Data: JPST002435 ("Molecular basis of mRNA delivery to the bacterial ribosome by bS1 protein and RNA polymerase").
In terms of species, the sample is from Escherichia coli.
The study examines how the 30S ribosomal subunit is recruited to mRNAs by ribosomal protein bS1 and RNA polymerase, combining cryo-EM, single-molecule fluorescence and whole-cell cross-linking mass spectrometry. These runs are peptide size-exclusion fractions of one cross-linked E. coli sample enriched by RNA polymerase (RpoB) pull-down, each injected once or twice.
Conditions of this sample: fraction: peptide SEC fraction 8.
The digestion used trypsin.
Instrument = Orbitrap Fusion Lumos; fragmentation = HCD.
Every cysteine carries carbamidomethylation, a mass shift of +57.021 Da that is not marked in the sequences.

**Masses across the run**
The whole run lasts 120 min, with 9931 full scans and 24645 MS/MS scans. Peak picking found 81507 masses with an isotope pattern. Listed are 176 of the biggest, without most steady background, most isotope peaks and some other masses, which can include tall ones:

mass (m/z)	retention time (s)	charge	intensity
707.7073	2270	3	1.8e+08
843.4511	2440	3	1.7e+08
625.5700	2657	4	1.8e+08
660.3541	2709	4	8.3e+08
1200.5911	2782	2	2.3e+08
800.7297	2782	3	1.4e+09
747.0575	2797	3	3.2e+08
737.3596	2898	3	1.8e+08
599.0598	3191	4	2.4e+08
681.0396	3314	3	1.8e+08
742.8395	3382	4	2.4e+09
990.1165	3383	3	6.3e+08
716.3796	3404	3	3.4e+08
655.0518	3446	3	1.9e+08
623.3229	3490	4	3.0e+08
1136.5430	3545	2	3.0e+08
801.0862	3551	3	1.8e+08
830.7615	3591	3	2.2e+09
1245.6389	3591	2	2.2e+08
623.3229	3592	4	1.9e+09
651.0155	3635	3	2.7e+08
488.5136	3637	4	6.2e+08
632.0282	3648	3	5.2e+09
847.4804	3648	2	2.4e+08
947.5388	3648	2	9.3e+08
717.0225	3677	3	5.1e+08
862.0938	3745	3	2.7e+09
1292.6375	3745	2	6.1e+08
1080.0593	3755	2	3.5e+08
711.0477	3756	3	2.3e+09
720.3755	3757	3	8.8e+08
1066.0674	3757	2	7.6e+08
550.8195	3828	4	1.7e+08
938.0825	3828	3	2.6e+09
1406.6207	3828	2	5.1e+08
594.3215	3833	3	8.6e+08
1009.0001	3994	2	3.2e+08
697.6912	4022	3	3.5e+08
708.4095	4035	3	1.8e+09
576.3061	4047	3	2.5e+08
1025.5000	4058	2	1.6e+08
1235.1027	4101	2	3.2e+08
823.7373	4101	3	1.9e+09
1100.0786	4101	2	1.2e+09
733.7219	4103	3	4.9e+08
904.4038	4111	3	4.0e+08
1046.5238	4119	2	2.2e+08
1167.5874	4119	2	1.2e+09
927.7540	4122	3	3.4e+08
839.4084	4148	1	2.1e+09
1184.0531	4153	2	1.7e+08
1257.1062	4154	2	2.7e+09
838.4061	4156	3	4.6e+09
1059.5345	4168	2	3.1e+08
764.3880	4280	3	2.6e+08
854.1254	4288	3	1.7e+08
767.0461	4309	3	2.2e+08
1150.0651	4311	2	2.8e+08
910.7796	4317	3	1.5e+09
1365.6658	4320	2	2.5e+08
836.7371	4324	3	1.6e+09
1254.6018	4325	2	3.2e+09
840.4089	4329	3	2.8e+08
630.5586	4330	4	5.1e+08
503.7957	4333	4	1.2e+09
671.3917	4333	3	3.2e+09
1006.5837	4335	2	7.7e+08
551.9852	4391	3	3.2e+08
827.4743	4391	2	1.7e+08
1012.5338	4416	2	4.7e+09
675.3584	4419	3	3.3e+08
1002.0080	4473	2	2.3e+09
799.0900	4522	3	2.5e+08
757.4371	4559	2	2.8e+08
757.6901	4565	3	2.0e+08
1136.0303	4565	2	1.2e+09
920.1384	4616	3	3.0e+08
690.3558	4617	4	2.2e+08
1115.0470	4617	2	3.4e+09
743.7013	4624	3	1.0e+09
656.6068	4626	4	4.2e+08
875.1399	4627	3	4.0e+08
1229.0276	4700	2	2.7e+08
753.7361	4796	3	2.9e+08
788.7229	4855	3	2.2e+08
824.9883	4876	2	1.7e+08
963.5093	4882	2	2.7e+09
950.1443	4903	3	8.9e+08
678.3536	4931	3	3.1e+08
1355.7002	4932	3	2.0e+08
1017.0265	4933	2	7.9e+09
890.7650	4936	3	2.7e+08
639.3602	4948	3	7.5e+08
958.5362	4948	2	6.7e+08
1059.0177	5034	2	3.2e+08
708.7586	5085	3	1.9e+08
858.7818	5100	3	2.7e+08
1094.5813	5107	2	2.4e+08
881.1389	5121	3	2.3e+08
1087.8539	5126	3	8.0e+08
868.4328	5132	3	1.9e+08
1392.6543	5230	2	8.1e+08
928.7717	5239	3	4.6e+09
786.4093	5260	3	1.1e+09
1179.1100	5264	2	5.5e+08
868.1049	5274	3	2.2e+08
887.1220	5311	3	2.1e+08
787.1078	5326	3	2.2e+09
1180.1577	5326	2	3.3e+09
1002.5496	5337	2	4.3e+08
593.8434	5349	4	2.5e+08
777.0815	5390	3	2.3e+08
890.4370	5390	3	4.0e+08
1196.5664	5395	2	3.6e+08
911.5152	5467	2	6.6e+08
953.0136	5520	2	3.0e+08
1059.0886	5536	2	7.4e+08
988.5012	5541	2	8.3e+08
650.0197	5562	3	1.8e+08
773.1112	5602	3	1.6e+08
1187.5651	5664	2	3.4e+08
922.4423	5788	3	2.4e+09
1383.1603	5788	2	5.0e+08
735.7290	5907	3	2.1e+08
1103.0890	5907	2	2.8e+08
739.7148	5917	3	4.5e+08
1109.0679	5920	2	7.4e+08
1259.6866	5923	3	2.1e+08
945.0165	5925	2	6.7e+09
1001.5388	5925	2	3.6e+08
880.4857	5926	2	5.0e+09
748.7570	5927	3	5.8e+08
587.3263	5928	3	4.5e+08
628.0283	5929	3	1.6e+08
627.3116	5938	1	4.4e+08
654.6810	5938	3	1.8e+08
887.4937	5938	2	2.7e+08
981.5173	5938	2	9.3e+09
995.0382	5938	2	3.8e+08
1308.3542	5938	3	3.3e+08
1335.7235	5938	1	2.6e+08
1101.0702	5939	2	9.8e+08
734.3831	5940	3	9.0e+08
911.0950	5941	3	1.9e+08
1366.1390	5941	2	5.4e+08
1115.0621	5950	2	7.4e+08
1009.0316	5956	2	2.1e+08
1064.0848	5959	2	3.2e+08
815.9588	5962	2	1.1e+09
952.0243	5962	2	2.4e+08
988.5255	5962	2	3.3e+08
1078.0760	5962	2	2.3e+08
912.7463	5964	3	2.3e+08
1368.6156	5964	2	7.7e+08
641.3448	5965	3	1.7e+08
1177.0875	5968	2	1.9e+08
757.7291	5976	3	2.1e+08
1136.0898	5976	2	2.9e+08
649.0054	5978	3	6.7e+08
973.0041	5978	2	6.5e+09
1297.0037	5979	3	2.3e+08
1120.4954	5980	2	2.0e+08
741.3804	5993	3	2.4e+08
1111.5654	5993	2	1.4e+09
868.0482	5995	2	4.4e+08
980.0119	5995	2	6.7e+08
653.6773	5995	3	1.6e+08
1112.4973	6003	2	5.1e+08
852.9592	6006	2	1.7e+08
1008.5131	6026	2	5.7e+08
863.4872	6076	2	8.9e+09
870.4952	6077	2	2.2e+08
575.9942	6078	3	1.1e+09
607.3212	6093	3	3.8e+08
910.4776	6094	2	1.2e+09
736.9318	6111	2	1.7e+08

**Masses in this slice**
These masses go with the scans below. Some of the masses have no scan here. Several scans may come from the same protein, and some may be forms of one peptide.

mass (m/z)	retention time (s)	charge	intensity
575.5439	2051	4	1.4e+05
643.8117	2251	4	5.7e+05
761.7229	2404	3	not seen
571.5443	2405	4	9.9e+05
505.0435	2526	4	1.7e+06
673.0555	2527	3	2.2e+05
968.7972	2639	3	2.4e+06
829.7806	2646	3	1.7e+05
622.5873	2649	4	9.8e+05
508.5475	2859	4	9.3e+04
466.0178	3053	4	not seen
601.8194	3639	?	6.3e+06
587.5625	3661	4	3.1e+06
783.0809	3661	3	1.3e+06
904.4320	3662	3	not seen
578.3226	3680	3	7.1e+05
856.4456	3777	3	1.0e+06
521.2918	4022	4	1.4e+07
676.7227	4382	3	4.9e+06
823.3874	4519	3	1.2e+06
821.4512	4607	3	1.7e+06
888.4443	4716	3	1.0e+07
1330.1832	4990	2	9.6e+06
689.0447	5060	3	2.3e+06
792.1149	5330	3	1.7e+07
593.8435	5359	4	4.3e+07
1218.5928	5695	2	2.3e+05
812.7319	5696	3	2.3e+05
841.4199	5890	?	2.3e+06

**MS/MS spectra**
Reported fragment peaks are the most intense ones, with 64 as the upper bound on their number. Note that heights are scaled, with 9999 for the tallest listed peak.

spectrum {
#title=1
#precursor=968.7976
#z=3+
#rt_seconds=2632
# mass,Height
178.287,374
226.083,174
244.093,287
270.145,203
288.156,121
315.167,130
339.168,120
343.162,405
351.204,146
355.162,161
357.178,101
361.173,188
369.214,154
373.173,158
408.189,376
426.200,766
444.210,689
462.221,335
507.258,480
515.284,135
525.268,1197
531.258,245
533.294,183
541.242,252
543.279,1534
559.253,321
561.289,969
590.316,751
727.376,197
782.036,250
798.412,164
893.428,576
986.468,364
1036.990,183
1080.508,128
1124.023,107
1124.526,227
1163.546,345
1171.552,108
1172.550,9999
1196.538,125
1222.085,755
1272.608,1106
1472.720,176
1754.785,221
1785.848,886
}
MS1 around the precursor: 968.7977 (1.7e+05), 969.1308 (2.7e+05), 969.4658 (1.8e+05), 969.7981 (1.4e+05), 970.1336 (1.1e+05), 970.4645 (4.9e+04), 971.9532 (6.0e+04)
Peak identities: none made
Matches: not identified

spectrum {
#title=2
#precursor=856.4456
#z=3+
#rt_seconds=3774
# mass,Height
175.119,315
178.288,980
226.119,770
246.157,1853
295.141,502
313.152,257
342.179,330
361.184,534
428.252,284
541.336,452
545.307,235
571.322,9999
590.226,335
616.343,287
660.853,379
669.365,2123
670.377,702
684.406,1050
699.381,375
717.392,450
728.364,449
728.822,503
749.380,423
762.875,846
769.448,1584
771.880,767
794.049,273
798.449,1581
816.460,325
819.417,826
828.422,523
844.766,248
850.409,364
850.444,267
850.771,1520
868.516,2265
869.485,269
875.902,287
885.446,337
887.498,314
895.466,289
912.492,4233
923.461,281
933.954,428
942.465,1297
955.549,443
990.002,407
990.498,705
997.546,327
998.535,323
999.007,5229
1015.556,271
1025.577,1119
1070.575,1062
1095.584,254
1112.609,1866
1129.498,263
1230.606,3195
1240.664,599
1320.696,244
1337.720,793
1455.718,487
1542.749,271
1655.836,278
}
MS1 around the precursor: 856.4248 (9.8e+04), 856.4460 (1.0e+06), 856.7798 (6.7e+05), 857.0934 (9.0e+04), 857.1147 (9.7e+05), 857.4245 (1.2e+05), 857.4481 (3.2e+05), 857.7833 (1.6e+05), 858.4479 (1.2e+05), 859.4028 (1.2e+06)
Peak identities:
m/z 175.119: y1
m/z 246.157: y2
m/z 361.184: y3
m/z 571.322: y5
m/z 684.406: y6
m/z 798.449: y7
m/z 912.492: y8
m/z 1025.577: y9
m/z 1112.609: y10
m/z 1240.664: y11
m/z 1337.720: y12
m/z 669.365: y12 2+
m/z 749.380: y13 2+
m/z 850.409: y15 2+
m/z 428.252: b4
m/z 541.336: b5
m/z 670.377: b6
m/z 769.448: b7
m/z 868.516: b8
m/z 955.549: b9
m/z 1070.575: b10
m/z 1230.606: b11
m/z 1455.718: b13
m/z 728.364: b13 2+
m/z 1542.749: b14
m/z 771.880: b14 2+
m/z 1655.836: b15
m/z 828.422: b15 2+
m/z 885.446: b16 2+
m/z 942.465: b17 2+
m/z 999.007: b18 2+
m/z 895.466: y8-NH3
m/z 1095.584: y10-NH3
m/z 1320.696: y12-NH3
m/z 660.853: y12-NH3 2+
m/z 762.875: b14-H2O 2+
m/z 819.417: b15-H2O 2+
m/z 933.954: b17-NH3 2+
m/z 990.002: b18-H2O 2+
m/z 990.498: b18-NH3 2+
m/z 850.444: prec-H2O 3+
m/z 850.771: prec-NH3 3+
m/z 226.119: int. PQ
m/z 295.141: int. PQS-H2O
m/z 313.152: int. PQS
m/z 342.179: int. INN
Matches: {"KGEILEVVSDCPQSINNIPLDAR": "firm"}

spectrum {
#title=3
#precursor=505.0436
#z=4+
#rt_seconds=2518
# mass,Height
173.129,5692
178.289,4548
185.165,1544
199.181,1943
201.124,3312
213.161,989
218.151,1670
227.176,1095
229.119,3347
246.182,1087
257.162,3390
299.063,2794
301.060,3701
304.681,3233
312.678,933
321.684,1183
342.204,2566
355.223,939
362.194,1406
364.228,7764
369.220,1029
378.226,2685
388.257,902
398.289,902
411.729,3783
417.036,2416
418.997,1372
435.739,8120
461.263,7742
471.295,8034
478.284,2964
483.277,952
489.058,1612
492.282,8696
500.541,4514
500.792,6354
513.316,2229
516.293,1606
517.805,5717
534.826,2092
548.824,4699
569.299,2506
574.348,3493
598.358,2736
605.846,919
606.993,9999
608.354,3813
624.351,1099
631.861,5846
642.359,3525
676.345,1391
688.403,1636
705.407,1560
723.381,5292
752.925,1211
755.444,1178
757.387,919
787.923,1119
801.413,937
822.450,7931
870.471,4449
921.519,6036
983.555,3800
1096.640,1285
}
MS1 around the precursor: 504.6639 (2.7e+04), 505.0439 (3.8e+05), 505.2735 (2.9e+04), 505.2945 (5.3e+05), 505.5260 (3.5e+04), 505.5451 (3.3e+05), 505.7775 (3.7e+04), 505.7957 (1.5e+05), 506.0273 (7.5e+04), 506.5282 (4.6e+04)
Peak identities:
m/z 246.182: y2
m/z 471.295: y4
m/z 608.354: y5
m/z 304.681: y5 2+
m/z 723.381: y6
m/z 362.194: y6 2+
m/z 822.450: y7
m/z 411.729: y7 2+
m/z 921.519: y8
m/z 461.263: y8 2+
m/z 517.805: y9 2+
m/z 574.348: y10 2+
m/z 631.861: y11 2+
m/z 688.403: y12 2+
m/z 752.925: y13 2+
m/z 398.289: b3
m/z 513.316: b4
m/z 257.162: b4 2+
m/z 642.359: b5
m/z 321.684: b5 2+
m/z 755.444: b6
m/z 378.226: b6 2+
m/z 870.471: b7
m/z 435.739: b7 2+
m/z 983.555: b8
m/z 492.282: b8 2+
m/z 1096.640: b9
m/z 548.824: b9 2+
m/z 598.358: b10 2+
m/z 705.407: b12 2+
m/z 516.293: b13 3+
m/z 624.351: b16 3+
m/z 312.678: b5-H2O 2+
m/z 369.220: b6-H2O 2+
m/z 483.277: b8-H2O 2+
m/z 500.541: prec-H2O 4+
m/z 500.792: prec-NH3 4+
m/z 185.165: int. IV-CO
m/z 199.181: int. LI-CO
m/z 201.124: int. LD-CO
m/z 213.161: int. IV
m/z 227.176: int. LI
m/z 229.119: int. LD
m/z 342.204: int. LDL
Matches: {"RKLDELDLIVVDHPQVK": "firm"}

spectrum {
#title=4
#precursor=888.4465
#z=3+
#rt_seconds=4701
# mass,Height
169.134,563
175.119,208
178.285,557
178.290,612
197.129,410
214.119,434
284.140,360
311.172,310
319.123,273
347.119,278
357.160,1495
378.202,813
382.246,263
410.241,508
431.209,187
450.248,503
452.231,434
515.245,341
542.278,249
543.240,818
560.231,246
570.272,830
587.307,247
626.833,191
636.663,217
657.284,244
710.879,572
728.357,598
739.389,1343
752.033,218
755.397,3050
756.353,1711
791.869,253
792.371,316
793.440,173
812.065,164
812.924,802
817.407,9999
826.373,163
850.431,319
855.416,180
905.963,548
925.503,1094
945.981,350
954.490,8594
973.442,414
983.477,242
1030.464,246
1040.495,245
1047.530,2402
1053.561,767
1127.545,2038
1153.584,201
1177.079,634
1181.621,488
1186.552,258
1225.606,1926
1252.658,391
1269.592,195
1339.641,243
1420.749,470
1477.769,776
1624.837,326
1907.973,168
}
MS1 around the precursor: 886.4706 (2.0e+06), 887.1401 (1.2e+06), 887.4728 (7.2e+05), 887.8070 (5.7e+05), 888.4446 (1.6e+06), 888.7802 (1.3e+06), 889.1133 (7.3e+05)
Peak identities:
m/z 175.119: y1
m/z 450.248: y4
m/z 587.307: y5
m/z 755.397: y7
m/z 378.202: y7 2+
m/z 925.503: y9
m/z 1053.561: y10
m/z 1181.621: y11
m/z 1252.658: y12
m/z 626.833: y12 2+
m/z 1420.749: y14
m/z 710.879: y14 2+
m/z 1477.769: y15
m/z 739.389: y15 2+
m/z 1624.837: y16
m/z 812.924: y16 2+
m/z 905.963: y17 2+
m/z 1907.973: y18
m/z 954.490: y18 2+
m/z 1047.530: y19 2+
m/z 1127.545: y20 2+
m/z 1177.079: y21 2+
m/z 1225.606: y22 2+
m/z 817.407: y22 3+
m/z 850.431: y23 3+
m/z 214.119: b3
m/z 311.172: b4
m/z 410.241: b5
m/z 570.272: b6
m/z 756.353: b7
m/z 1186.552: b10
m/z 945.981: y18-NH3 2+
m/z 382.246: a5
m/z 542.278: a6
m/z 728.357: a7
m/z 169.134: int. VP-CO
m/z 197.129: int. VP
m/z 284.140: int. WP
m/z 319.123: int. CW-CO
m/z 347.119: int. CW
m/z 357.160: int. PVC
m/z 431.209: int. PWF
m/z 543.240: int. PVCW
m/z 826.373: int. PVCWPW
Matches: {"GGVPVCWPWFGPAAQQGLPAHGFAR": "firm"}

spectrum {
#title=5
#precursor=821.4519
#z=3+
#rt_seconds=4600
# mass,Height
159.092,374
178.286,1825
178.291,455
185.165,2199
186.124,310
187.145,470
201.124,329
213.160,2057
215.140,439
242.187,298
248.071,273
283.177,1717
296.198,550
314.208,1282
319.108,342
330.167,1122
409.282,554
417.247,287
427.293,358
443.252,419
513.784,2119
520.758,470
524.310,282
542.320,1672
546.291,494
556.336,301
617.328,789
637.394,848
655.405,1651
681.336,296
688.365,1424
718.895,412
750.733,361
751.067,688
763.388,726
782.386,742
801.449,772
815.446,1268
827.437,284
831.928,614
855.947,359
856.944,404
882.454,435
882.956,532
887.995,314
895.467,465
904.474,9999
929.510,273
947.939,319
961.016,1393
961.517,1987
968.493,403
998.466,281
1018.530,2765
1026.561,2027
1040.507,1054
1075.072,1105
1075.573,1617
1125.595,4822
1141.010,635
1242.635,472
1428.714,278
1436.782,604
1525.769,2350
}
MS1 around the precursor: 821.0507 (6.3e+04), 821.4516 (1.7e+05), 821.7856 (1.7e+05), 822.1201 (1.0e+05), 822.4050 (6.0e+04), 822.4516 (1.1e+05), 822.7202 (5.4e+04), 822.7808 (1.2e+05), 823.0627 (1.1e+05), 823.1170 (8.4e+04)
Peak identities:
m/z 417.247: y3
m/z 546.291: y4
m/z 617.328: y5
m/z 688.365: y6
m/z 801.449: y7
m/z 929.510: y8
m/z 1026.561: y9
m/z 513.784: y9 2+
m/z 1242.635: y11
m/z 1428.714: y12
m/z 1525.769: y13
m/z 763.388: y13 2+
m/z 827.437: y14 2+
m/z 855.947: y15 2+
m/z 904.474: y16 2+
m/z 961.016: y17 2+
m/z 1018.530: y18 2+
m/z 1075.072: y19 2+
m/z 1125.595: y20 2+
m/z 750.733: y20 3+
m/z 213.160: b2
m/z 314.208: b3
m/z 427.293: b4
m/z 542.320: b5
m/z 655.405: b6
m/z 1436.782: b13
m/z 718.895: b13 2+
m/z 887.995: b16 2+
m/z 895.467: y16-H2O 2+
m/z 296.198: b3-H2O
m/z 409.282: b4-H2O
m/z 524.310: b5-H2O
m/z 637.394: b6-H2O
m/z 185.165: a2
m/z 815.446: prec-H2O 3+
m/z 186.124: int. GK
m/z 187.145: int. TL-CO
m/z 201.124: int. VT
m/z 215.140: int. TL
m/z 283.177: int. PGK
m/z 330.167: int. TLD
m/z 443.252: int. TLDI
m/z 681.336: int. PGKPWD
m/z 159.092: immonium W
m/z 751.067: y20 3+ iso1
m/z 961.517: y17 2+ iso1
m/z 1075.573: y19 2+ iso1
Matches: {"IVTLDIPGKPWDTPQLAAELER": "firm"}

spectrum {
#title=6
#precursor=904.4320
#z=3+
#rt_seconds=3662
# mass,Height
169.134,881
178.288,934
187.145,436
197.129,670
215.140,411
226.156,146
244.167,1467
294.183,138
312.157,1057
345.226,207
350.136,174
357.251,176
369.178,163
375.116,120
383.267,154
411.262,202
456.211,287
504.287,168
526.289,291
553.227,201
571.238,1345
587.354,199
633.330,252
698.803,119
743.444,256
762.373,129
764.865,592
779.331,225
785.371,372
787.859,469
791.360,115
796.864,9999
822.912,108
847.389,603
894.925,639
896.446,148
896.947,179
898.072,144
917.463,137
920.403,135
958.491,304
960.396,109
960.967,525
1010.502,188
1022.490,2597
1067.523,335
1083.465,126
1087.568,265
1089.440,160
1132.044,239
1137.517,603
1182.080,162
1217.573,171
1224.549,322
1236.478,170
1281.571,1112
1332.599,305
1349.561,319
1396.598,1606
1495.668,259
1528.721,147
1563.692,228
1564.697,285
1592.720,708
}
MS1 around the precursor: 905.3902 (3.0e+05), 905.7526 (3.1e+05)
Peak identities:
m/z 917.463: y7
m/z 1087.568: y9
m/z 822.912: y15 2+
m/z 896.446: y16 2+
m/z 960.967: y17 2+
m/z 1010.502: y18 2+
m/z 1067.523: y19 2+
m/z 1132.044: y20 2+
m/z 350.136: b3
m/z 791.360: b7
m/z 920.403: b8
m/z 896.947: y16 2+ iso1
Matches: {"YGEVENVEFNSDGALGITVYHQNR": "good"}

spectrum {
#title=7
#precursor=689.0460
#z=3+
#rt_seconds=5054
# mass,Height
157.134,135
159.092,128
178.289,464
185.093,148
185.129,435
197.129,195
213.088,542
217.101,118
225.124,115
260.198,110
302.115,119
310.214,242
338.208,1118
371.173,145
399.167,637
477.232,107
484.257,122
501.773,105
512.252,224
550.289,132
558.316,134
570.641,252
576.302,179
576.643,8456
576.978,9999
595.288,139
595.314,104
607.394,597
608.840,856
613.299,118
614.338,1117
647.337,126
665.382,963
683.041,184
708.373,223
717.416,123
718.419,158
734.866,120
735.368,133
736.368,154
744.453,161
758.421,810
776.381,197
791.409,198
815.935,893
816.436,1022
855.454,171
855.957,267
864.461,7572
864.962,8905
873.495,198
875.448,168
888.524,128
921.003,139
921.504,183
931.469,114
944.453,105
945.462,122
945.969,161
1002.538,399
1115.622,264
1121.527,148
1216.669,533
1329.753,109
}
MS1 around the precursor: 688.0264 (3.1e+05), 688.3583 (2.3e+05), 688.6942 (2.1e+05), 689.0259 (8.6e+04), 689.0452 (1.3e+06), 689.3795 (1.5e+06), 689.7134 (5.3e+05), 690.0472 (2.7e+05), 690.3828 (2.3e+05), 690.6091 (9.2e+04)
Peak identities:
m/z 260.198: y2
m/z 607.394: y5
m/z 744.453: y6
m/z 873.495: y7
m/z 1002.538: y8
m/z 501.773: y8 2+
m/z 1115.622: y9
m/z 558.316: y9 2+
m/z 1216.669: y10
m/z 608.840: y10 2+
m/z 1329.753: y11
m/z 665.382: y11 2+
m/z 758.421: y12 2+
m/z 815.935: y13 2+
m/z 864.461: y14 2+
m/z 576.643: y14 3+
m/z 921.003: y15 2+
m/z 614.338: y15 3+
m/z 225.124: b2
m/z 338.208: b3
m/z 550.289: b5
m/z 736.368: b6
m/z 855.454: y14-H2O 2+
m/z 197.129: a2
m/z 310.214: a3
m/z 708.373: a6
m/z 683.041: prec-H2O 3+
m/z 399.167: int. PDW
m/z 512.252: int. LPDW
m/z 613.299: int. PDWLT
m/z 159.092: immonium W
m/z 576.978: y14 3+ iso1
m/z 816.436: y13 2+ iso1
m/z 855.957: y14-H2O 2+ iso1
m/z 864.962: y14 2+ iso1
m/z 921.504: y15 2+ iso1
Matches: {"[-17.0265]-QILPDWLTIEEHPHLLK": "firm"}

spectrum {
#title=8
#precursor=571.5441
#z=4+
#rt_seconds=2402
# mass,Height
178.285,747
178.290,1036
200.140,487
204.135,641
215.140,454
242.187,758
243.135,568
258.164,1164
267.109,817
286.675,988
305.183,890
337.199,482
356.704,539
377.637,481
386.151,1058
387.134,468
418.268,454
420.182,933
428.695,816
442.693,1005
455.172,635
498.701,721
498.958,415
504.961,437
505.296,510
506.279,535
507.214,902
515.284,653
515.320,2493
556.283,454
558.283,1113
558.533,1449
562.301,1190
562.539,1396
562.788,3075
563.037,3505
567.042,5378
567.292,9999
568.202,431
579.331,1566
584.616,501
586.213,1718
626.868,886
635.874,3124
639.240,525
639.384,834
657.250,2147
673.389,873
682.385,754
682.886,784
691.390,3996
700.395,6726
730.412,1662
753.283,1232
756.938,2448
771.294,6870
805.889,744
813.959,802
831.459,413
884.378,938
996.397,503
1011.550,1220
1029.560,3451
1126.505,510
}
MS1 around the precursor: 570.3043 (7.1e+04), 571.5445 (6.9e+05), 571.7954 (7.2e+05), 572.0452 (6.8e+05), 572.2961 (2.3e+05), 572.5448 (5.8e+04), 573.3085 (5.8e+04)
Peak identities:
m/z 204.135: y2
m/z 305.183: y3
m/z 418.268: y4
m/z 515.320: y5
m/z 258.164: y5 2+
m/z 286.675: y6 2+
m/z 673.389: y7
m/z 337.199: y7 2+
m/z 730.412: y8
m/z 831.459: y9
m/z 1029.560: y11
m/z 515.284: y11 2+
m/z 579.331: y12 2+
m/z 635.874: y13 2+
m/z 700.395: y14 2+
m/z 756.938: y15 2+
m/z 504.961: y15 3+
m/z 813.959: y16 2+
m/z 267.109: b2
m/z 455.172: b4
m/z 586.213: b5
m/z 657.250: b6
m/z 771.294: b7
m/z 386.151: b7 2+
m/z 884.378: b8
m/z 442.693: b8 2+
m/z 507.214: b9 2+
m/z 1126.505: b10
m/z 805.889: b15 2+
m/z 356.704: y8-H2O 2+
m/z 1011.550: y11-H2O
m/z 506.279: y11-H2O 2+
m/z 626.868: y13-H2O 2+
m/z 691.390: y14-H2O 2+
m/z 568.202: b5-H2O
m/z 639.240: b6-H2O
m/z 753.283: b7-H2O
m/z 377.637: b7-NH3 2+
m/z 996.397: b9-NH3
m/z 498.701: b9-NH3 2+
m/z 567.042: prec-H2O 4+
m/z 567.292: prec-NH3 4+
m/z 215.140: int. LT
m/z 242.187: int. IK
m/z 243.135: int. IE
m/z 505.296: y15 3+ iso1
Matches: {"EHGMMANIEIKPTTGTGPLTGK": "firm"}

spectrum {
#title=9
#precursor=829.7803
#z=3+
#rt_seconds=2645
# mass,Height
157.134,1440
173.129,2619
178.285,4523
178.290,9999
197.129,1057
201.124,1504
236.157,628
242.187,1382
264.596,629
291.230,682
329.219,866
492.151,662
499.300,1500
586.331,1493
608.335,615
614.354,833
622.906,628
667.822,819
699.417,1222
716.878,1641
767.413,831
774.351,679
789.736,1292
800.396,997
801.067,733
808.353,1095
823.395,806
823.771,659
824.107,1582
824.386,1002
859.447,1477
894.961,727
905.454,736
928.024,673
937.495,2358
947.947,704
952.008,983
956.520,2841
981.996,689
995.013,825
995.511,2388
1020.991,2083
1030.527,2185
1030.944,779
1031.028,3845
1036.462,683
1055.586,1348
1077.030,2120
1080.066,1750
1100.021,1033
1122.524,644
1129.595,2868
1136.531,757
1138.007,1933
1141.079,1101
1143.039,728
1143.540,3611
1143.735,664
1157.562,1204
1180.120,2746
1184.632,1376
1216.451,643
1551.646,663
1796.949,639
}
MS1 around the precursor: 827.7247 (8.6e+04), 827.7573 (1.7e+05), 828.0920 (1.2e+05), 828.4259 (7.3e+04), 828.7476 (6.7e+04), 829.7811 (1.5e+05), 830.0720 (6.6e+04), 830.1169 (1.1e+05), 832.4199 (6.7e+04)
Peak identities:
m/z 499.300: y4
m/z 586.331: y5
m/z 699.417: y6
m/z 956.520: y8
m/z 1055.586: y9
m/z 1184.632: y10
m/z 859.447: y15 2+
m/z 937.495: y17 2+
m/z 1030.527: y19 2+
m/z 1080.066: y20 2+
m/z 1129.595: y21 2+
m/z 1180.120: y22 2+
m/z 329.219: b3
m/z 614.354: b6
m/z 716.878: b14 2+
m/z 894.961: b17 2+
m/z 995.013: b19 2+
m/z 995.511: b11-NH3
m/z 823.771: prec-H2O 3+
m/z 824.107: prec-NH3 3+
m/z 1031.028: y19 2+ iso1
Matches: {"KTVVADGVGQGYKEVQEISPNLR": "firm"}

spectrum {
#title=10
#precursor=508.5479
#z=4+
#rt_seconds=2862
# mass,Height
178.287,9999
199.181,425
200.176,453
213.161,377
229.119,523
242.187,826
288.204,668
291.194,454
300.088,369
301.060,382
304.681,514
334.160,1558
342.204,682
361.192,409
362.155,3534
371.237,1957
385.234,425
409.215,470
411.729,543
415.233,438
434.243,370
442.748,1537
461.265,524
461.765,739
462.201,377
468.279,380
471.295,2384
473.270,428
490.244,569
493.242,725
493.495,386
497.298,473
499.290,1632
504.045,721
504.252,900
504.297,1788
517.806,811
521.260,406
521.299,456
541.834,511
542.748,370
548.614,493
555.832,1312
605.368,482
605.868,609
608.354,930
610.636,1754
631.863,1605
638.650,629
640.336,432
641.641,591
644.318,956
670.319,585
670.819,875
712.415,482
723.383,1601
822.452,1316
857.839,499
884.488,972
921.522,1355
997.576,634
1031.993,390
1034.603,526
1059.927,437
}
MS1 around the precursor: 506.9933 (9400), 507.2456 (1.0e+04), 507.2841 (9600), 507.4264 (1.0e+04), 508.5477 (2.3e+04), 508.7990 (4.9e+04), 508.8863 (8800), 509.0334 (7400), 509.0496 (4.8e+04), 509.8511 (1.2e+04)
Peak identities:
m/z 471.295: y4
m/z 608.354: y5
m/z 304.681: y5 2+
m/z 723.383: y6
m/z 822.452: y7
m/z 411.729: y7 2+
m/z 921.522: y8
m/z 461.265: y8 2+
m/z 1034.603: y9
m/z 517.806: y9 2+
m/z 631.863: y11 2+
m/z 385.234: b6 2+
m/z 884.488: b7
m/z 442.748: b7 2+
m/z 997.576: b8
m/z 499.290: b8 2+
m/z 555.832: b9 2+
m/z 605.368: b10 2+
m/z 712.415: b12 2+
m/z 504.045: prec-H2O 4+
m/z 504.297: prec-NH3 4+
m/z 342.204: int. LDL
m/z 605.868: b10 2+ iso1
Matches: {"RKLDE[+14.0157]LDLIVVDHPQVK": "tentative", "R[+14.0157]KLDELDLIVVDHPQVK": "speculative", "RKLD[+14.0157]ELDLIVVDHPQVK": "speculative", "RK[+14.0157]LDELDLIVVDHPQVK": "speculative"}
Localization is not certain.

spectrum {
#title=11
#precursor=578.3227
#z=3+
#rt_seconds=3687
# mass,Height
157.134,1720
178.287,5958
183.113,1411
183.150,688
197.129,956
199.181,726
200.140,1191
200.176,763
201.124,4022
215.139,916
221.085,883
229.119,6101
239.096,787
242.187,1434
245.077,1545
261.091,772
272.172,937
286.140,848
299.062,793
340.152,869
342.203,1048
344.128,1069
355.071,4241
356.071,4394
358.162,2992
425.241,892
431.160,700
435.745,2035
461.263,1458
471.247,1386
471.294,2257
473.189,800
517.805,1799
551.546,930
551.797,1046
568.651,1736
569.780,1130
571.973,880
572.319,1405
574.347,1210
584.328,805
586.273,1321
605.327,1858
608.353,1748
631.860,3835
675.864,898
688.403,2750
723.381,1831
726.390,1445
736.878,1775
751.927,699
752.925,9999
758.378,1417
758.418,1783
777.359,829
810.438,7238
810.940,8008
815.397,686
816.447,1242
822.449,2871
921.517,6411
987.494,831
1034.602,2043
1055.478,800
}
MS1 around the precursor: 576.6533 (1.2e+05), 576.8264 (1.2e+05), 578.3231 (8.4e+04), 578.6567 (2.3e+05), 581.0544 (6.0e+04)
Compared with scan 3, this peptide measures about 284.20 Da lighter. The peaks in common include scan 3's y7, y8, y8 2+, y9 2+, y10 2+, y11 2+, y12 2+ and y13 2+. Shifted by that mass: scan 3's b4 to 229.119 (b2 here), b5 to 358.162 (b3 here), b6 to 471.247 (b4 here), b7 to 586.273 (b5 here).
Peak identities:
m/z 471.294: y4
m/z 608.353: y5
m/z 723.381: y6
m/z 822.449: y7
m/z 921.517: y8
m/z 461.263: y8 2+
m/z 1034.602: y9
m/z 517.805: y9 2+
m/z 574.347: y10 2+
m/z 631.860: y11 2+
m/z 688.403: y12 2+
m/z 752.925: y13 2+
m/z 810.438: y14 2+
m/z 229.119: b2
m/z 358.162: b3
m/z 471.247: b4
m/z 586.273: b5
m/z 340.152: b3-H2O
m/z 201.124: a2
m/z 572.319: prec-H2O 3+
m/z 245.077: int. DE
m/z 342.203: int. LDL
m/z 473.189: int. DELD
m/z 810.940: y14 2+ iso1
Matches: {"LDELDLIVVDHPQVK": "firm"}

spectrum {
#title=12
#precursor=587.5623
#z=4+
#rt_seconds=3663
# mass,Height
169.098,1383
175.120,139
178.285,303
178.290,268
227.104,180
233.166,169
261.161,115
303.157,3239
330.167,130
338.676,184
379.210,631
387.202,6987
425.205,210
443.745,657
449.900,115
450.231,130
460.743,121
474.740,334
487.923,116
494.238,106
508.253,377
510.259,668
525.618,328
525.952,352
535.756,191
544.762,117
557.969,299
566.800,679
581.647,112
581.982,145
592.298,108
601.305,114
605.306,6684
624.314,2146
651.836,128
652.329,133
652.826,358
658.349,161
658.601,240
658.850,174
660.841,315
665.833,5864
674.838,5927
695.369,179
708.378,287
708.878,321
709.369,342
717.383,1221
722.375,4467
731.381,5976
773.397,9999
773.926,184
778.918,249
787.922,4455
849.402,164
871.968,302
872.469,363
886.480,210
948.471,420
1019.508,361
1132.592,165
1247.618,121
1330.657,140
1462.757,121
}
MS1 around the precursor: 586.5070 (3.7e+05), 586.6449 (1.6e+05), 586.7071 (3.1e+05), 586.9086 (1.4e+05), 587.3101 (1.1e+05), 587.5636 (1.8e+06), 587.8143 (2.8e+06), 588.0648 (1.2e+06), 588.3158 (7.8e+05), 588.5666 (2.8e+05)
Peak identities:
m/z 175.120: y1
m/z 379.210: y3
m/z 508.253: y4
m/z 605.306: y5
m/z 303.157: y5 2+
m/z 338.676: y6 2+
m/z 773.397: y7
m/z 387.202: y7 2+
m/z 886.480: y8
m/z 443.745: y8 2+
m/z 261.161: b2
m/z 849.402: b7
m/z 425.205: b7 2+
m/z 948.471: b8
m/z 474.740: b8 2+
m/z 1019.508: b9
m/z 510.259: b9 2+
m/z 1132.592: b10
m/z 566.800: b10 2+
m/z 1247.618: b11
m/z 624.314: b11 2+
m/z 674.838: b12 2+
m/z 450.231: b12 3+
m/z 731.381: b13 2+
m/z 487.923: b13 3+
m/z 787.922: b14 2+
m/z 525.618: b14 3+
m/z 557.969: b15 3+
m/z 871.968: b16 2+
m/z 581.647: b16 3+
m/z 1330.657: b12-H2O
m/z 665.833: b12-H2O 2+
m/z 722.375: b13-H2O 2+
m/z 778.918: b14-H2O 2+
m/z 233.166: a2
m/z 169.098: int. PA
m/z 227.104: int. PE
m/z 330.167: int. LDT
m/z 494.238: int. EQHV
m/z 525.952: b14 3+ iso1
m/z 581.982: b16 3+ iso1
m/z 872.469: b16 2+ iso1
Matches: {"FIGHEQHVALDTLLPAPEFGR": "firm"}

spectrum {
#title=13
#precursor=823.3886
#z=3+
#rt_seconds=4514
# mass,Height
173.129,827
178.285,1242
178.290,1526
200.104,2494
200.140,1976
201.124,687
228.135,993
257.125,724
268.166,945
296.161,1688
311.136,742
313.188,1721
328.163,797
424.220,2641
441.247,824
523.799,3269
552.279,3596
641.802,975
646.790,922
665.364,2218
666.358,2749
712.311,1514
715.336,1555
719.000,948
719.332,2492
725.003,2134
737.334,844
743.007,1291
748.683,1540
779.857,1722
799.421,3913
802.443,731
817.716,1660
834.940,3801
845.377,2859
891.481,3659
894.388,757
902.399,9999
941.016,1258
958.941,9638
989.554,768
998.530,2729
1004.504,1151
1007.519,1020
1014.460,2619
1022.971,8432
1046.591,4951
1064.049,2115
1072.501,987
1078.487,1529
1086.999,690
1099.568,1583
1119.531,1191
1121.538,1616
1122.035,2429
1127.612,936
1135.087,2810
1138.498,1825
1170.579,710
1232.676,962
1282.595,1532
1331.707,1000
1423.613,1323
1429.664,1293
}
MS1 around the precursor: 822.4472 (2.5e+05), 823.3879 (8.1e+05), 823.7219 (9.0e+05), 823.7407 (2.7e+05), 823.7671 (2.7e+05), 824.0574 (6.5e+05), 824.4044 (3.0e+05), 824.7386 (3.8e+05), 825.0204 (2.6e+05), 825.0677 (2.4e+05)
Peak identities:
m/z 802.443: y6
m/z 1004.504: y8
m/z 1119.531: y9
m/z 1282.595: y10
m/z 641.802: y10 2+
m/z 1429.664: y11
m/z 715.336: y11 2+
m/z 779.857: y12 2+
m/z 845.377: y13 2+
m/z 902.399: y14 2+
m/z 958.941: y15 2+
m/z 1022.971: y16 2+
m/z 1086.999: y17 2+
m/z 725.003: y17 3+
m/z 748.683: y18 3+
m/z 296.161: b3
m/z 424.220: b4
m/z 552.279: b5
m/z 665.364: b6
m/z 1014.460: y16-NH3 2+
m/z 1078.487: y17-NH3 2+
m/z 268.166: a3
m/z 817.716: prec-NH3 3+
m/z 200.104: int. AQ
m/z 200.140: int. LN-CO
m/z 228.135: int. LN
m/z 257.125: int. QQ
m/z 313.188: int. LAQ
m/z 328.163: int. AQQ
m/z 441.247: int. LAQQ
Matches: {"[-17.0265]-QLAQQLNMEFYDSDQEIEKR": "firm"}

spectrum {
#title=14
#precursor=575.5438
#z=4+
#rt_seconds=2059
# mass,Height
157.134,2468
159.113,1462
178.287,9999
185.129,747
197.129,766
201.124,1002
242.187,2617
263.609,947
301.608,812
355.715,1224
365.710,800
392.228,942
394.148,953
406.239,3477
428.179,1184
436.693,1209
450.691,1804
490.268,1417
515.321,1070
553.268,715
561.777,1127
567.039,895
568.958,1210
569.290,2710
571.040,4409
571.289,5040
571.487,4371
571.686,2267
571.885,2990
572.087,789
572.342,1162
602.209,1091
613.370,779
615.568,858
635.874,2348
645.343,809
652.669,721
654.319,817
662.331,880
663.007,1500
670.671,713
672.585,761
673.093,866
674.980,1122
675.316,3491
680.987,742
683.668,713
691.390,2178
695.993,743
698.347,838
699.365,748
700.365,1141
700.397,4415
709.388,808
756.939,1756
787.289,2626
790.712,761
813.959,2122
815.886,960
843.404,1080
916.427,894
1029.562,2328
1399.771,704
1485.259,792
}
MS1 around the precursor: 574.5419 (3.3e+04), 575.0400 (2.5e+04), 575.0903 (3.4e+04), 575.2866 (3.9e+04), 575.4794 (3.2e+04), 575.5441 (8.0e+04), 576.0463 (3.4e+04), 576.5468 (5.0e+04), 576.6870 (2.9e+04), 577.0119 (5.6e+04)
Against scan 8, the neutral mass is about 16.00 Da heavier. Shared peaks include that scan's y5, y11, y13 2+, y14 2+, y15 2+ and y16 2+. Shifted by that mass, divided by the ion's charge: that scan's b5 to 602.209, b7 to 787.289, b7 2+ to 394.148, b8 2+ to 450.691.
Peak identities:
m/z 515.321: y5
m/z 572.342: y6
m/z 365.710: y8 2+
m/z 1029.562: y11
m/z 635.874: y13 2+
m/z 700.397: y14 2+
m/z 756.939: y15 2+
m/z 813.959: y16 2+
m/z 602.209: b5
m/z 301.608: b5 2+
m/z 787.289: b7
m/z 394.148: b7 2+
m/z 450.691: b8 2+
m/z 201.124: y4-NH3 2+
m/z 691.390: y14-H2O 2+
m/z 571.040: prec-H2O 4+
m/z 571.289: prec-NH3 4+
Matches: {"EHGMM[+15.9949]ANIEIKPTTGTGPLTGK": "tentative", "EHGM[+15.9949]MANIEIKPTTGTGPLTGK": "speculative"}
Localization is not certain.

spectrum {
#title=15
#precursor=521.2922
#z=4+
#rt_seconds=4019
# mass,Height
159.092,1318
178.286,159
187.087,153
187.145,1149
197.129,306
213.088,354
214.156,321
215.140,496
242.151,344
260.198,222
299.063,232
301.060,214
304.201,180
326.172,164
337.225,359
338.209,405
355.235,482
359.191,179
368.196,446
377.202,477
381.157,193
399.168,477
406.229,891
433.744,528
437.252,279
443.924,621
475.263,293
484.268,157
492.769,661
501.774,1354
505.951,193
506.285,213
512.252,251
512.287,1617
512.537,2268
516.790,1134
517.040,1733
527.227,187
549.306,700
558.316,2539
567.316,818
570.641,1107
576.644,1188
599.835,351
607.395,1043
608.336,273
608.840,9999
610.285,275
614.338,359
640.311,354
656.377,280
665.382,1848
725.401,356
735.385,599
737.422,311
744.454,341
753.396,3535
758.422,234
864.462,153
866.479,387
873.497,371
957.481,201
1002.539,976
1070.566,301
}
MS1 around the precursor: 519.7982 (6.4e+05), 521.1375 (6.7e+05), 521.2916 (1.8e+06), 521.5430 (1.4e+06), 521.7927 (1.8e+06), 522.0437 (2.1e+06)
Relative to scan 7, this peptide measures about 17.02 Da heavier. Shared peaks include scan 7's y8 2+, y9 2+, y10 2+, y11 2+, y12 2+, y14 2+, y14 3+ and y15 3+. Shifted by that mass: that scan's b2 to 242.151, b3 to 355.235, b5 to 567.316, b6 to 753.396.
Peak identities:
m/z 260.198: y2
m/z 187.145: y3 2+
m/z 607.395: y5
m/z 304.201: y5 2+
m/z 744.454: y6
m/z 873.497: y7
m/z 437.252: y7 2+
m/z 1002.539: y8
m/z 501.774: y8 2+
m/z 558.316: y9 2+
m/z 608.840: y10 2+
m/z 406.229: y10 3+
m/z 665.382: y11 2+
m/z 443.924: y11 3+
m/z 758.422: y12 2+
m/z 505.951: y12 3+
m/z 864.462: y14 2+
m/z 576.644: y14 3+
m/z 614.338: y15 3+
m/z 242.151: b2
m/z 355.235: b3
m/z 567.316: b5
m/z 753.396: b6
m/z 866.479: b7
m/z 492.769: y8-H2O 2+
m/z 599.835: y10-H2O 2+
m/z 656.377: y11-H2O 2+
m/z 337.225: b3-H2O
m/z 338.209: b3-NH3
m/z 549.306: b5-H2O
m/z 735.385: b6-H2O
m/z 214.156: a2
m/z 725.401: a6
m/z 516.790: prec-H2O 4+
m/z 517.040: prec-NH3 4+
m/z 197.129: int. LT-H2O
m/z 213.088: int. PD
m/z 215.140: int. LT
m/z 326.172: int. LPD
m/z 399.168: int. PDW
m/z 512.252: int. LPDW
m/z 159.092: immonium W
m/z 506.285: y12 3+ iso1
Matches: {"QILPDWLTIEEHPHLLK": "firm"}

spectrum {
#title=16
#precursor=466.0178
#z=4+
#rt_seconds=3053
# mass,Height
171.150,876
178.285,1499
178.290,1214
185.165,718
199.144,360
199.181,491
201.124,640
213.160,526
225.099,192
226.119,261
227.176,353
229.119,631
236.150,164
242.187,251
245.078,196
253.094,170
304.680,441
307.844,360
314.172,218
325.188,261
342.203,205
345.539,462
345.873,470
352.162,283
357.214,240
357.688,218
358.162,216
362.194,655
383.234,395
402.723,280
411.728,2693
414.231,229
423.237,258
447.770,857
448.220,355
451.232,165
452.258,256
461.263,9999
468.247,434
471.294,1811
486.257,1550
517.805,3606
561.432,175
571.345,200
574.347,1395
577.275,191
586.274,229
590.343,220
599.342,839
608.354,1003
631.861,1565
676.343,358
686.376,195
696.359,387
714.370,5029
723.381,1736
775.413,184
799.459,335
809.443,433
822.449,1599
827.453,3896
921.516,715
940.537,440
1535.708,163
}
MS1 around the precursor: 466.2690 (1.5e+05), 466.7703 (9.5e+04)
Against scan 11, the neutral mass is about 128.10 Da heavier. Shared peaks include that scan's y5, y6, y7, y8, y8 2+, y9 2+, y10 2+ and y11 2+. Shifted by that mass: that scan's b2 to 357.214 (b3 here), b3 to 486.257 (b4 here), b4 to 599.342 (b5 here), b5 to 714.370 (b6 here).
Peak identities:
m/z 471.294: y4
m/z 236.150: y4 2+
m/z 608.354: y5
m/z 304.680: y5 2+
m/z 723.381: y6
m/z 362.194: y6 2+
m/z 822.449: y7
m/z 411.728: y7 2+
m/z 921.516: y8
m/z 461.263: y8 2+
m/z 307.844: y8 3+
m/z 517.805: y9 2+
m/z 345.539: y9 3+
m/z 574.347: y10 2+
m/z 383.234: y10 3+
m/z 631.861: y11 2+
m/z 242.187: b2
m/z 357.214: b3
m/z 486.257: b4
m/z 599.342: b5
m/z 714.370: b6
m/z 357.688: b6 2+
m/z 827.453: b7
m/z 414.231: b7 2+
m/z 940.537: b8
m/z 402.723: y7-H2O 2+
m/z 452.258: y8-H2O 2+
m/z 468.247: b4-H2O
m/z 696.359: b6-H2O
m/z 809.443: b7-H2O
m/z 571.345: a5
m/z 686.376: a6
m/z 799.459: a7
m/z 171.150: int. VV-CO
m/z 185.165: int. IV-CO
m/z 199.144: int. VV
m/z 199.181: int. LI-CO
m/z 201.124: int. LD-CO
m/z 213.160: int. IV
m/z 225.099: int. DH-CO
m/z 226.119: int. PQ
m/z 227.176: int. LI
m/z 229.119: int. LD
m/z 245.078: int. DE
m/z 253.094: int. DH
m/z 314.172: int. VVD
m/z 325.188: int. PQV
m/z 342.203: int. LDL
m/z 352.162: int. VDH
m/z 358.162: int. LDE
m/z 451.232: int. VVDH
m/z 345.873: y9 3+ iso1
Matches: {"KLDELDLIVVDHPQVK": "firm"}

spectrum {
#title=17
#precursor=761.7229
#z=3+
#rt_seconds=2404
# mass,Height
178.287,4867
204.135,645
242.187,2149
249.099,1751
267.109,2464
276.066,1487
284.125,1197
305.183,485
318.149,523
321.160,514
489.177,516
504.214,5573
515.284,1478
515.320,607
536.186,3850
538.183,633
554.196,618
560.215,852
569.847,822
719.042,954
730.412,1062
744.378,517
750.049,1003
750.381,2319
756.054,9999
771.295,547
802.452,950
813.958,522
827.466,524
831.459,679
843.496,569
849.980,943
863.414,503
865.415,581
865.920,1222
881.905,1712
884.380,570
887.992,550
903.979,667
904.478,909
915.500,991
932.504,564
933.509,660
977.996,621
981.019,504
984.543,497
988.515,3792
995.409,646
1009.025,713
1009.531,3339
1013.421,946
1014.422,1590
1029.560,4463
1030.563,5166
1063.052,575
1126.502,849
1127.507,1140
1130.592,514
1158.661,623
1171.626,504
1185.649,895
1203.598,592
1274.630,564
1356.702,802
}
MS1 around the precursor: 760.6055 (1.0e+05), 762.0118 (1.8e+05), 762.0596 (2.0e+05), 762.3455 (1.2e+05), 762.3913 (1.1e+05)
Same neutral mass as scan 8, at another charge and at about the same time. Recurring here: scan 8's y2, y3, y5, y8, y9, y11, y11 2+ and y16 2+.
Peak identities:
m/z 204.135: y2
m/z 305.183: y3
m/z 515.320: y5
m/z 730.412: y8
m/z 831.459: y9
m/z 932.504: y10
m/z 1029.560: y11
m/z 515.284: y11 2+
m/z 813.958: y16 2+
m/z 1009.025: y20 2+
m/z 267.109: b2
m/z 771.295: b7
m/z 884.380: b8
m/z 1013.421: b9
m/z 1126.502: b10
m/z 249.099: b2-H2O
m/z 995.409: b9-H2O
m/z 756.054: prec-NH3 3+
m/z 933.509: y10 iso1
m/z 1030.563: y11 iso1
m/z 1127.507: b10 iso1
Matches: {"EHGMMANIEIKPTTGTGPLTGK": "firm"}

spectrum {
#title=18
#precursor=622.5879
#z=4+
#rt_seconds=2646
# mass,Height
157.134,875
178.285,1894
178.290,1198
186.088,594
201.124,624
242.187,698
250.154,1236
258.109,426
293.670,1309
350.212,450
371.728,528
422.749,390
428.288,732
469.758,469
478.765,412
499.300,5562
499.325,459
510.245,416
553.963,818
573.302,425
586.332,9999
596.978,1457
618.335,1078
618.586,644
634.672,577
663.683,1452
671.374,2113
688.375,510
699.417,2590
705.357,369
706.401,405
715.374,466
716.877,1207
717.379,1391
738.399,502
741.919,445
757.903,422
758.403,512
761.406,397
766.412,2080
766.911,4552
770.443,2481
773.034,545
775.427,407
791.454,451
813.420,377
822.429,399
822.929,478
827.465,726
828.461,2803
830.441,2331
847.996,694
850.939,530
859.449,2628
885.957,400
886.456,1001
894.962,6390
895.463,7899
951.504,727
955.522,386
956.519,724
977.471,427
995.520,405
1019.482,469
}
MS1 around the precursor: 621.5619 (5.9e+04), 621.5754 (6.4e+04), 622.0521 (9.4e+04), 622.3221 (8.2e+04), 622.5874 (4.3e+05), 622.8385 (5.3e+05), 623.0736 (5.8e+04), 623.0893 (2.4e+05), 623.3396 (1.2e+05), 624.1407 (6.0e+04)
The same neutral mass as scan 9, at another charge and at about the same time. The peaks in common include that scan's b14 2+, b17 2+, y4, y5, y6, y8 and y15 2+.
Peak identities:
m/z 499.300: y4
m/z 250.154: y4 2+
m/z 586.332: y5
m/z 293.670: y5 2+
m/z 699.417: y6
m/z 350.212: y6 2+
m/z 828.461: y7
m/z 956.519: y8
m/z 478.765: y8 2+
m/z 738.399: y12 2+
m/z 766.911: y13 2+
m/z 859.449: y15 2+
m/z 573.302: y15 3+
m/z 428.288: b4
m/z 499.325: b5
m/z 671.374: b7
m/z 770.443: b8
m/z 827.465: b9
m/z 955.522: b10
m/z 716.877: b14 2+
m/z 766.412: b15 2+
m/z 830.441: b16 2+
m/z 553.963: b16 3+
m/z 894.962: b17 2+
m/z 596.978: b17 3+
m/z 951.504: b18 2+
m/z 634.672: b18 3+
m/z 663.683: b19 3+
m/z 758.403: y13-NH3 2+
m/z 822.429: y14-NH3 2+
m/z 850.939: y15-NH3 2+
m/z 995.520: b11-NH3
m/z 757.903: b15-NH3 2+
m/z 885.957: b17-H2O 2+
m/z 886.456: b17-NH3 2+
m/z 618.335: prec-NH3 4+
m/z 186.088: int. GQ
m/z 201.124: int. TV
m/z 258.109: int. QE
m/z 618.586: prec-NH3 4+ iso1
m/z 717.379: b14 2+ iso1
m/z 822.929: y14-NH3 2+ iso1
m/z 895.463: b17 2+ iso1
Matches: {"KTVVADGVGQGYKEVQEISPNLR": "firm"}

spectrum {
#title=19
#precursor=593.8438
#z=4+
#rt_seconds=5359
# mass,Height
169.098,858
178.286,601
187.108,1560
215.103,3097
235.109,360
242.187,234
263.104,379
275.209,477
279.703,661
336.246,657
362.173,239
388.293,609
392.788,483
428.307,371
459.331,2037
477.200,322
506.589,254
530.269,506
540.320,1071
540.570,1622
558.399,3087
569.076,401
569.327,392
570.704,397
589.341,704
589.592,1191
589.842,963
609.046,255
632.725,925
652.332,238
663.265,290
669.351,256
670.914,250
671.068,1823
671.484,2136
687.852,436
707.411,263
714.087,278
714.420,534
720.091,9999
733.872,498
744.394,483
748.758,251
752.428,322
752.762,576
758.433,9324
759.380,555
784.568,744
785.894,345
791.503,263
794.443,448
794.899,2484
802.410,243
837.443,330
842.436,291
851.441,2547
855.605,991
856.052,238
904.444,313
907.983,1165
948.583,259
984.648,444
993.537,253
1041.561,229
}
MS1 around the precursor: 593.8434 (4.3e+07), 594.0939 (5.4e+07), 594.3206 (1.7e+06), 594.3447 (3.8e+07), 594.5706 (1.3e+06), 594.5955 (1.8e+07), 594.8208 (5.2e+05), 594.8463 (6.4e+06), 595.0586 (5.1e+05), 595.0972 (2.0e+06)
Peak identities: none made
Matches: no confident match

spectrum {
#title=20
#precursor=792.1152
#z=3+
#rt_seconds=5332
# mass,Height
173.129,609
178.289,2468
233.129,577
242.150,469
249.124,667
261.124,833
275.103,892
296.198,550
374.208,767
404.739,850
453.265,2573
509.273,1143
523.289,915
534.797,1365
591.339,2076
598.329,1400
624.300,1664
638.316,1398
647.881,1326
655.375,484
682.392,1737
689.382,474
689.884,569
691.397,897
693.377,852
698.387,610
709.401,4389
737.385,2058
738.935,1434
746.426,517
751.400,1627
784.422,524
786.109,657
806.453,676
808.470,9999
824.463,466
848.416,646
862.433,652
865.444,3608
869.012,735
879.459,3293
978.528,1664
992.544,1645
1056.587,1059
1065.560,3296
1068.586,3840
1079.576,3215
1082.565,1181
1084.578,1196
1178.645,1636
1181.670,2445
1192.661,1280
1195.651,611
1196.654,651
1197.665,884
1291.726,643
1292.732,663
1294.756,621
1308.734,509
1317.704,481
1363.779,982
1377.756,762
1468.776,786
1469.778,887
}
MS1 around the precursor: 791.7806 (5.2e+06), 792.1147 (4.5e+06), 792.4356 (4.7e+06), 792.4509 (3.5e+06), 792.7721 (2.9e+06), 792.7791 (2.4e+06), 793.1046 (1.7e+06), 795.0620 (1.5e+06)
Peak identities:
m/z 689.382: y7
m/z 693.377: y14 2+
m/z 691.397: b7
m/z 751.400: b15 2+
m/z 992.544: b20-NH3 2+
m/z 786.109: prec-H2O 3+
Matches: {"IVAHRGGGKLAPENTLASIDVGAK": "tentative"}

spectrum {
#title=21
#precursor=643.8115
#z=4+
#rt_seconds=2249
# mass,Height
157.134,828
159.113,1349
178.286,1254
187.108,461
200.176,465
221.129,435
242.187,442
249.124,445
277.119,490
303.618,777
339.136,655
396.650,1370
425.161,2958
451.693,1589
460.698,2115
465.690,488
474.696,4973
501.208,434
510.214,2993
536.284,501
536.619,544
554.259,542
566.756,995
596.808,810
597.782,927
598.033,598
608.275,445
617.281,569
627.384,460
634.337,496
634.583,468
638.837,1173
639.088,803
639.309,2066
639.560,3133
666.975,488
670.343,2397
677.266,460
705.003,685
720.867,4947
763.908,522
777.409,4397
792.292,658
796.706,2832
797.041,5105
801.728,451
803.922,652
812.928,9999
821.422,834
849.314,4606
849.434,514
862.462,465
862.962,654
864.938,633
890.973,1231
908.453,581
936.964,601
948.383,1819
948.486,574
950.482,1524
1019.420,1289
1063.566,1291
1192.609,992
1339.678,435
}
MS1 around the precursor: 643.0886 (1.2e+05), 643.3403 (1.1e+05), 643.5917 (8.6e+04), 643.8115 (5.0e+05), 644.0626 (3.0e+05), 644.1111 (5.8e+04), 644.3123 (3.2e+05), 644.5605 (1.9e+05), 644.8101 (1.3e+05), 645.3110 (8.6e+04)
Peak identities:
m/z 634.337: y5
m/z 849.434: y7
m/z 950.482: y8
m/z 1063.566: y9
m/z 1192.609: y10
m/z 596.808: y10 2+
m/z 1339.678: y11
m/z 670.343: y11 2+
m/z 720.867: y12 2+
m/z 777.409: y13 2+
m/z 812.928: y14 2+
m/z 862.462: y15 2+
m/z 890.973: y16 2+
m/z 948.486: y17 2+
m/z 303.618: b5 2+
m/z 677.266: b6
m/z 339.136: b6 2+
m/z 792.292: b7
m/z 396.650: b7 2+
m/z 849.314: b8
m/z 425.161: b8 2+
m/z 948.383: b9
m/z 474.696: b9 2+
m/z 1019.420: b10
m/z 510.214: b10 2+
m/z 566.756: b11 2+
m/z 617.281: b12 2+
m/z 803.922: y14-H2O 2+
m/z 465.690: b9-H2O 2+
m/z 501.208: b10-H2O 2+
m/z 608.275: b12-H2O 2+
m/z 639.309: prec-H2O 4+
m/z 639.560: prec-NH3 4+
m/z 221.129: int. TF-CO
m/z 249.124: int. TF
m/z 277.119: int. FE
m/z 862.962: y15 2+ iso1
Matches: {"SHHEDADGVALTFELTQSEETKK": "firm"}

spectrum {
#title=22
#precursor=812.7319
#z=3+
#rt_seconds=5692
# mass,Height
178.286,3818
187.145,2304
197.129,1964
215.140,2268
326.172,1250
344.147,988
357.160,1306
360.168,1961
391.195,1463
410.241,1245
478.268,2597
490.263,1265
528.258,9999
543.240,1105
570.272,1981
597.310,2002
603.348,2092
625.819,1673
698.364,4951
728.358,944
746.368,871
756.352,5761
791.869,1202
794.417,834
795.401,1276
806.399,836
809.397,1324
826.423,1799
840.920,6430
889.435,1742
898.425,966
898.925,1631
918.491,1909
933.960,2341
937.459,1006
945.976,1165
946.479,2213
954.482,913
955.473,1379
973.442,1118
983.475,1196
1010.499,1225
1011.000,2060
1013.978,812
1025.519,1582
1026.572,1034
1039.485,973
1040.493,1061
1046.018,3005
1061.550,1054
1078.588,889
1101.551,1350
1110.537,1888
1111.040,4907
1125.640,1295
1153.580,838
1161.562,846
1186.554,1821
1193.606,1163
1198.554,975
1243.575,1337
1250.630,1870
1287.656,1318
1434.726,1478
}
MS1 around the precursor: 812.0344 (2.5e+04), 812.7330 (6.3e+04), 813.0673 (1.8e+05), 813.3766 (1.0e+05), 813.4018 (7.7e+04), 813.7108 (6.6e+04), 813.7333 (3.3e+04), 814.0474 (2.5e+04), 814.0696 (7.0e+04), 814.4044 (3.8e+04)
Against scan 4, the neutral mass is about 227.14 Da lighter. Shared peaks include scan 4's b5, b6, b7 and b10. Moved by the same mass: scan 4's y5 to 360.168 (y3 here), y7 to 528.258 (y5 here), y9 to 698.364 (y7 here), y10 to 826.423 (y8 here), y11 to 954.482 (y9 here).
Peak identities:
m/z 360.168: y3
m/z 528.258: y5
m/z 698.364: y7
m/z 826.423: y8
m/z 954.482: y9
m/z 1025.519: y10
m/z 1193.606: y12
m/z 597.310: y12 2+
m/z 1250.630: y13
m/z 625.819: y13 2+
m/z 840.920: y16 2+
m/z 933.960: y17 2+
m/z 1013.978: y18 2+
m/z 1161.562: y21 2+
m/z 410.241: b5
m/z 570.272: b6
m/z 756.352: b7
m/z 1039.485: b9
m/z 1186.554: b10
m/z 1243.575: b11
m/z 809.397: y8-NH3
m/z 937.459: y9-NH3
m/z 728.358: a7
m/z 197.129: int. VP
m/z 357.160: int. PVC
m/z 543.240: int. PVCW
m/z 1040.493: b9 iso1
Matches: {"GGVPVCWPWFGPAAQQGLPAHGF": "firm"}

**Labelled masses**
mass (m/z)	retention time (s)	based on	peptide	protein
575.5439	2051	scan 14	EHGMM[+15.9949]ANIEIKPTTGTGPLTGK (site uncertain)	ugpQ
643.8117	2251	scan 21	SHHEDADGVALTFELTQSEETKK	yeaD
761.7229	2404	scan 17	EHGMMANIEIKPTTGTGPLTGK	ugpQ
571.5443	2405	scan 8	EHGMMANIEIKPTTGTGPLTGK	ugpQ
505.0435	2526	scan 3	RKLDELDLIVVDHPQVK	yeaD
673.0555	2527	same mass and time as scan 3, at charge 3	RKLDELDLIVVDHPQVK	yeaD
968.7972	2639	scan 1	unknown	-
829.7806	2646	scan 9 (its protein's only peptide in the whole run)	KTVVADGVGQGYKEVQEISPNLR	yaeH (rests on one peptide)
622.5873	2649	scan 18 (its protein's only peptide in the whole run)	KTVVADGVGQGYKEVQEISPNLR	yaeH (rests on one peptide)
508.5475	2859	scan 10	RKLDE[+14.0157]LDLIVVDHPQVK (site uncertain)	yeaD
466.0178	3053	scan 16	KLDELDLIVVDHPQVK	yeaD
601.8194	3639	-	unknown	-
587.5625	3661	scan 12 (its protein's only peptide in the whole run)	FIGHEQHVALDTLLPAPEFGR	pdxB (rests on one peptide)
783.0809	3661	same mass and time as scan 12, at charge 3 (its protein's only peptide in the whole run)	FIGHEQHVALDTLLPAPEFGR	pdxB (rests on one peptide)
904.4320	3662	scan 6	YGEVENVEFNSDGALGITVYHQNR	pmbA
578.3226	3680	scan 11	LDELDLIVVDHPQVK	yeaD
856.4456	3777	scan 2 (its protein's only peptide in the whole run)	KGEILEVVSDCPQSINNIPLDAR	yedF (rests on one peptide)
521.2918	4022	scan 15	QILPDWLTIEEHPHLLK	pmbA
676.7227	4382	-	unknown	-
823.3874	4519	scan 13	[-17.0265]-QLAQQLNMEFYDSDQEIEKR	aroK
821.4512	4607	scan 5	IVTLDIPGKPWDTPQLAAELER	rlmH
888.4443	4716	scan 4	GGVPVCWPWFGPAAQQGLPAHGFAR	yeaD
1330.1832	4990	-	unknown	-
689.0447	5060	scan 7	[-17.0265]-QILPDWLTIEEHPHLLK	pmbA
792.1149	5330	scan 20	IVAHRGGGKLAPENTLASIDVGAK (only a guess)	ugpQ, if the peptide is right
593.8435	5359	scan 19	unknown	-
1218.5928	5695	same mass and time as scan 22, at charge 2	GGVPVCWPWFGPAAQQGLPAHGF	yeaD
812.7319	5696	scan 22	GGVPVCWPWFGPAAQQGLPAHGF	yeaD
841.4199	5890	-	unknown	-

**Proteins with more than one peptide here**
- Scans 3, 4, 10, 11, 16, 21 and 22: 6 peptides of Putative glucose-6-phosphate 1-epimerase (yeaD, P39173). These scans cover residues 21-37, 75-99 and 107-129 of its 294 residues.
- Scans 6, 7 and 15: 2 peptides of Metalloprotease PmbA (pmbA, P0AFK1). These scans cover residues 52-75 and 283-299 of its 450 residues.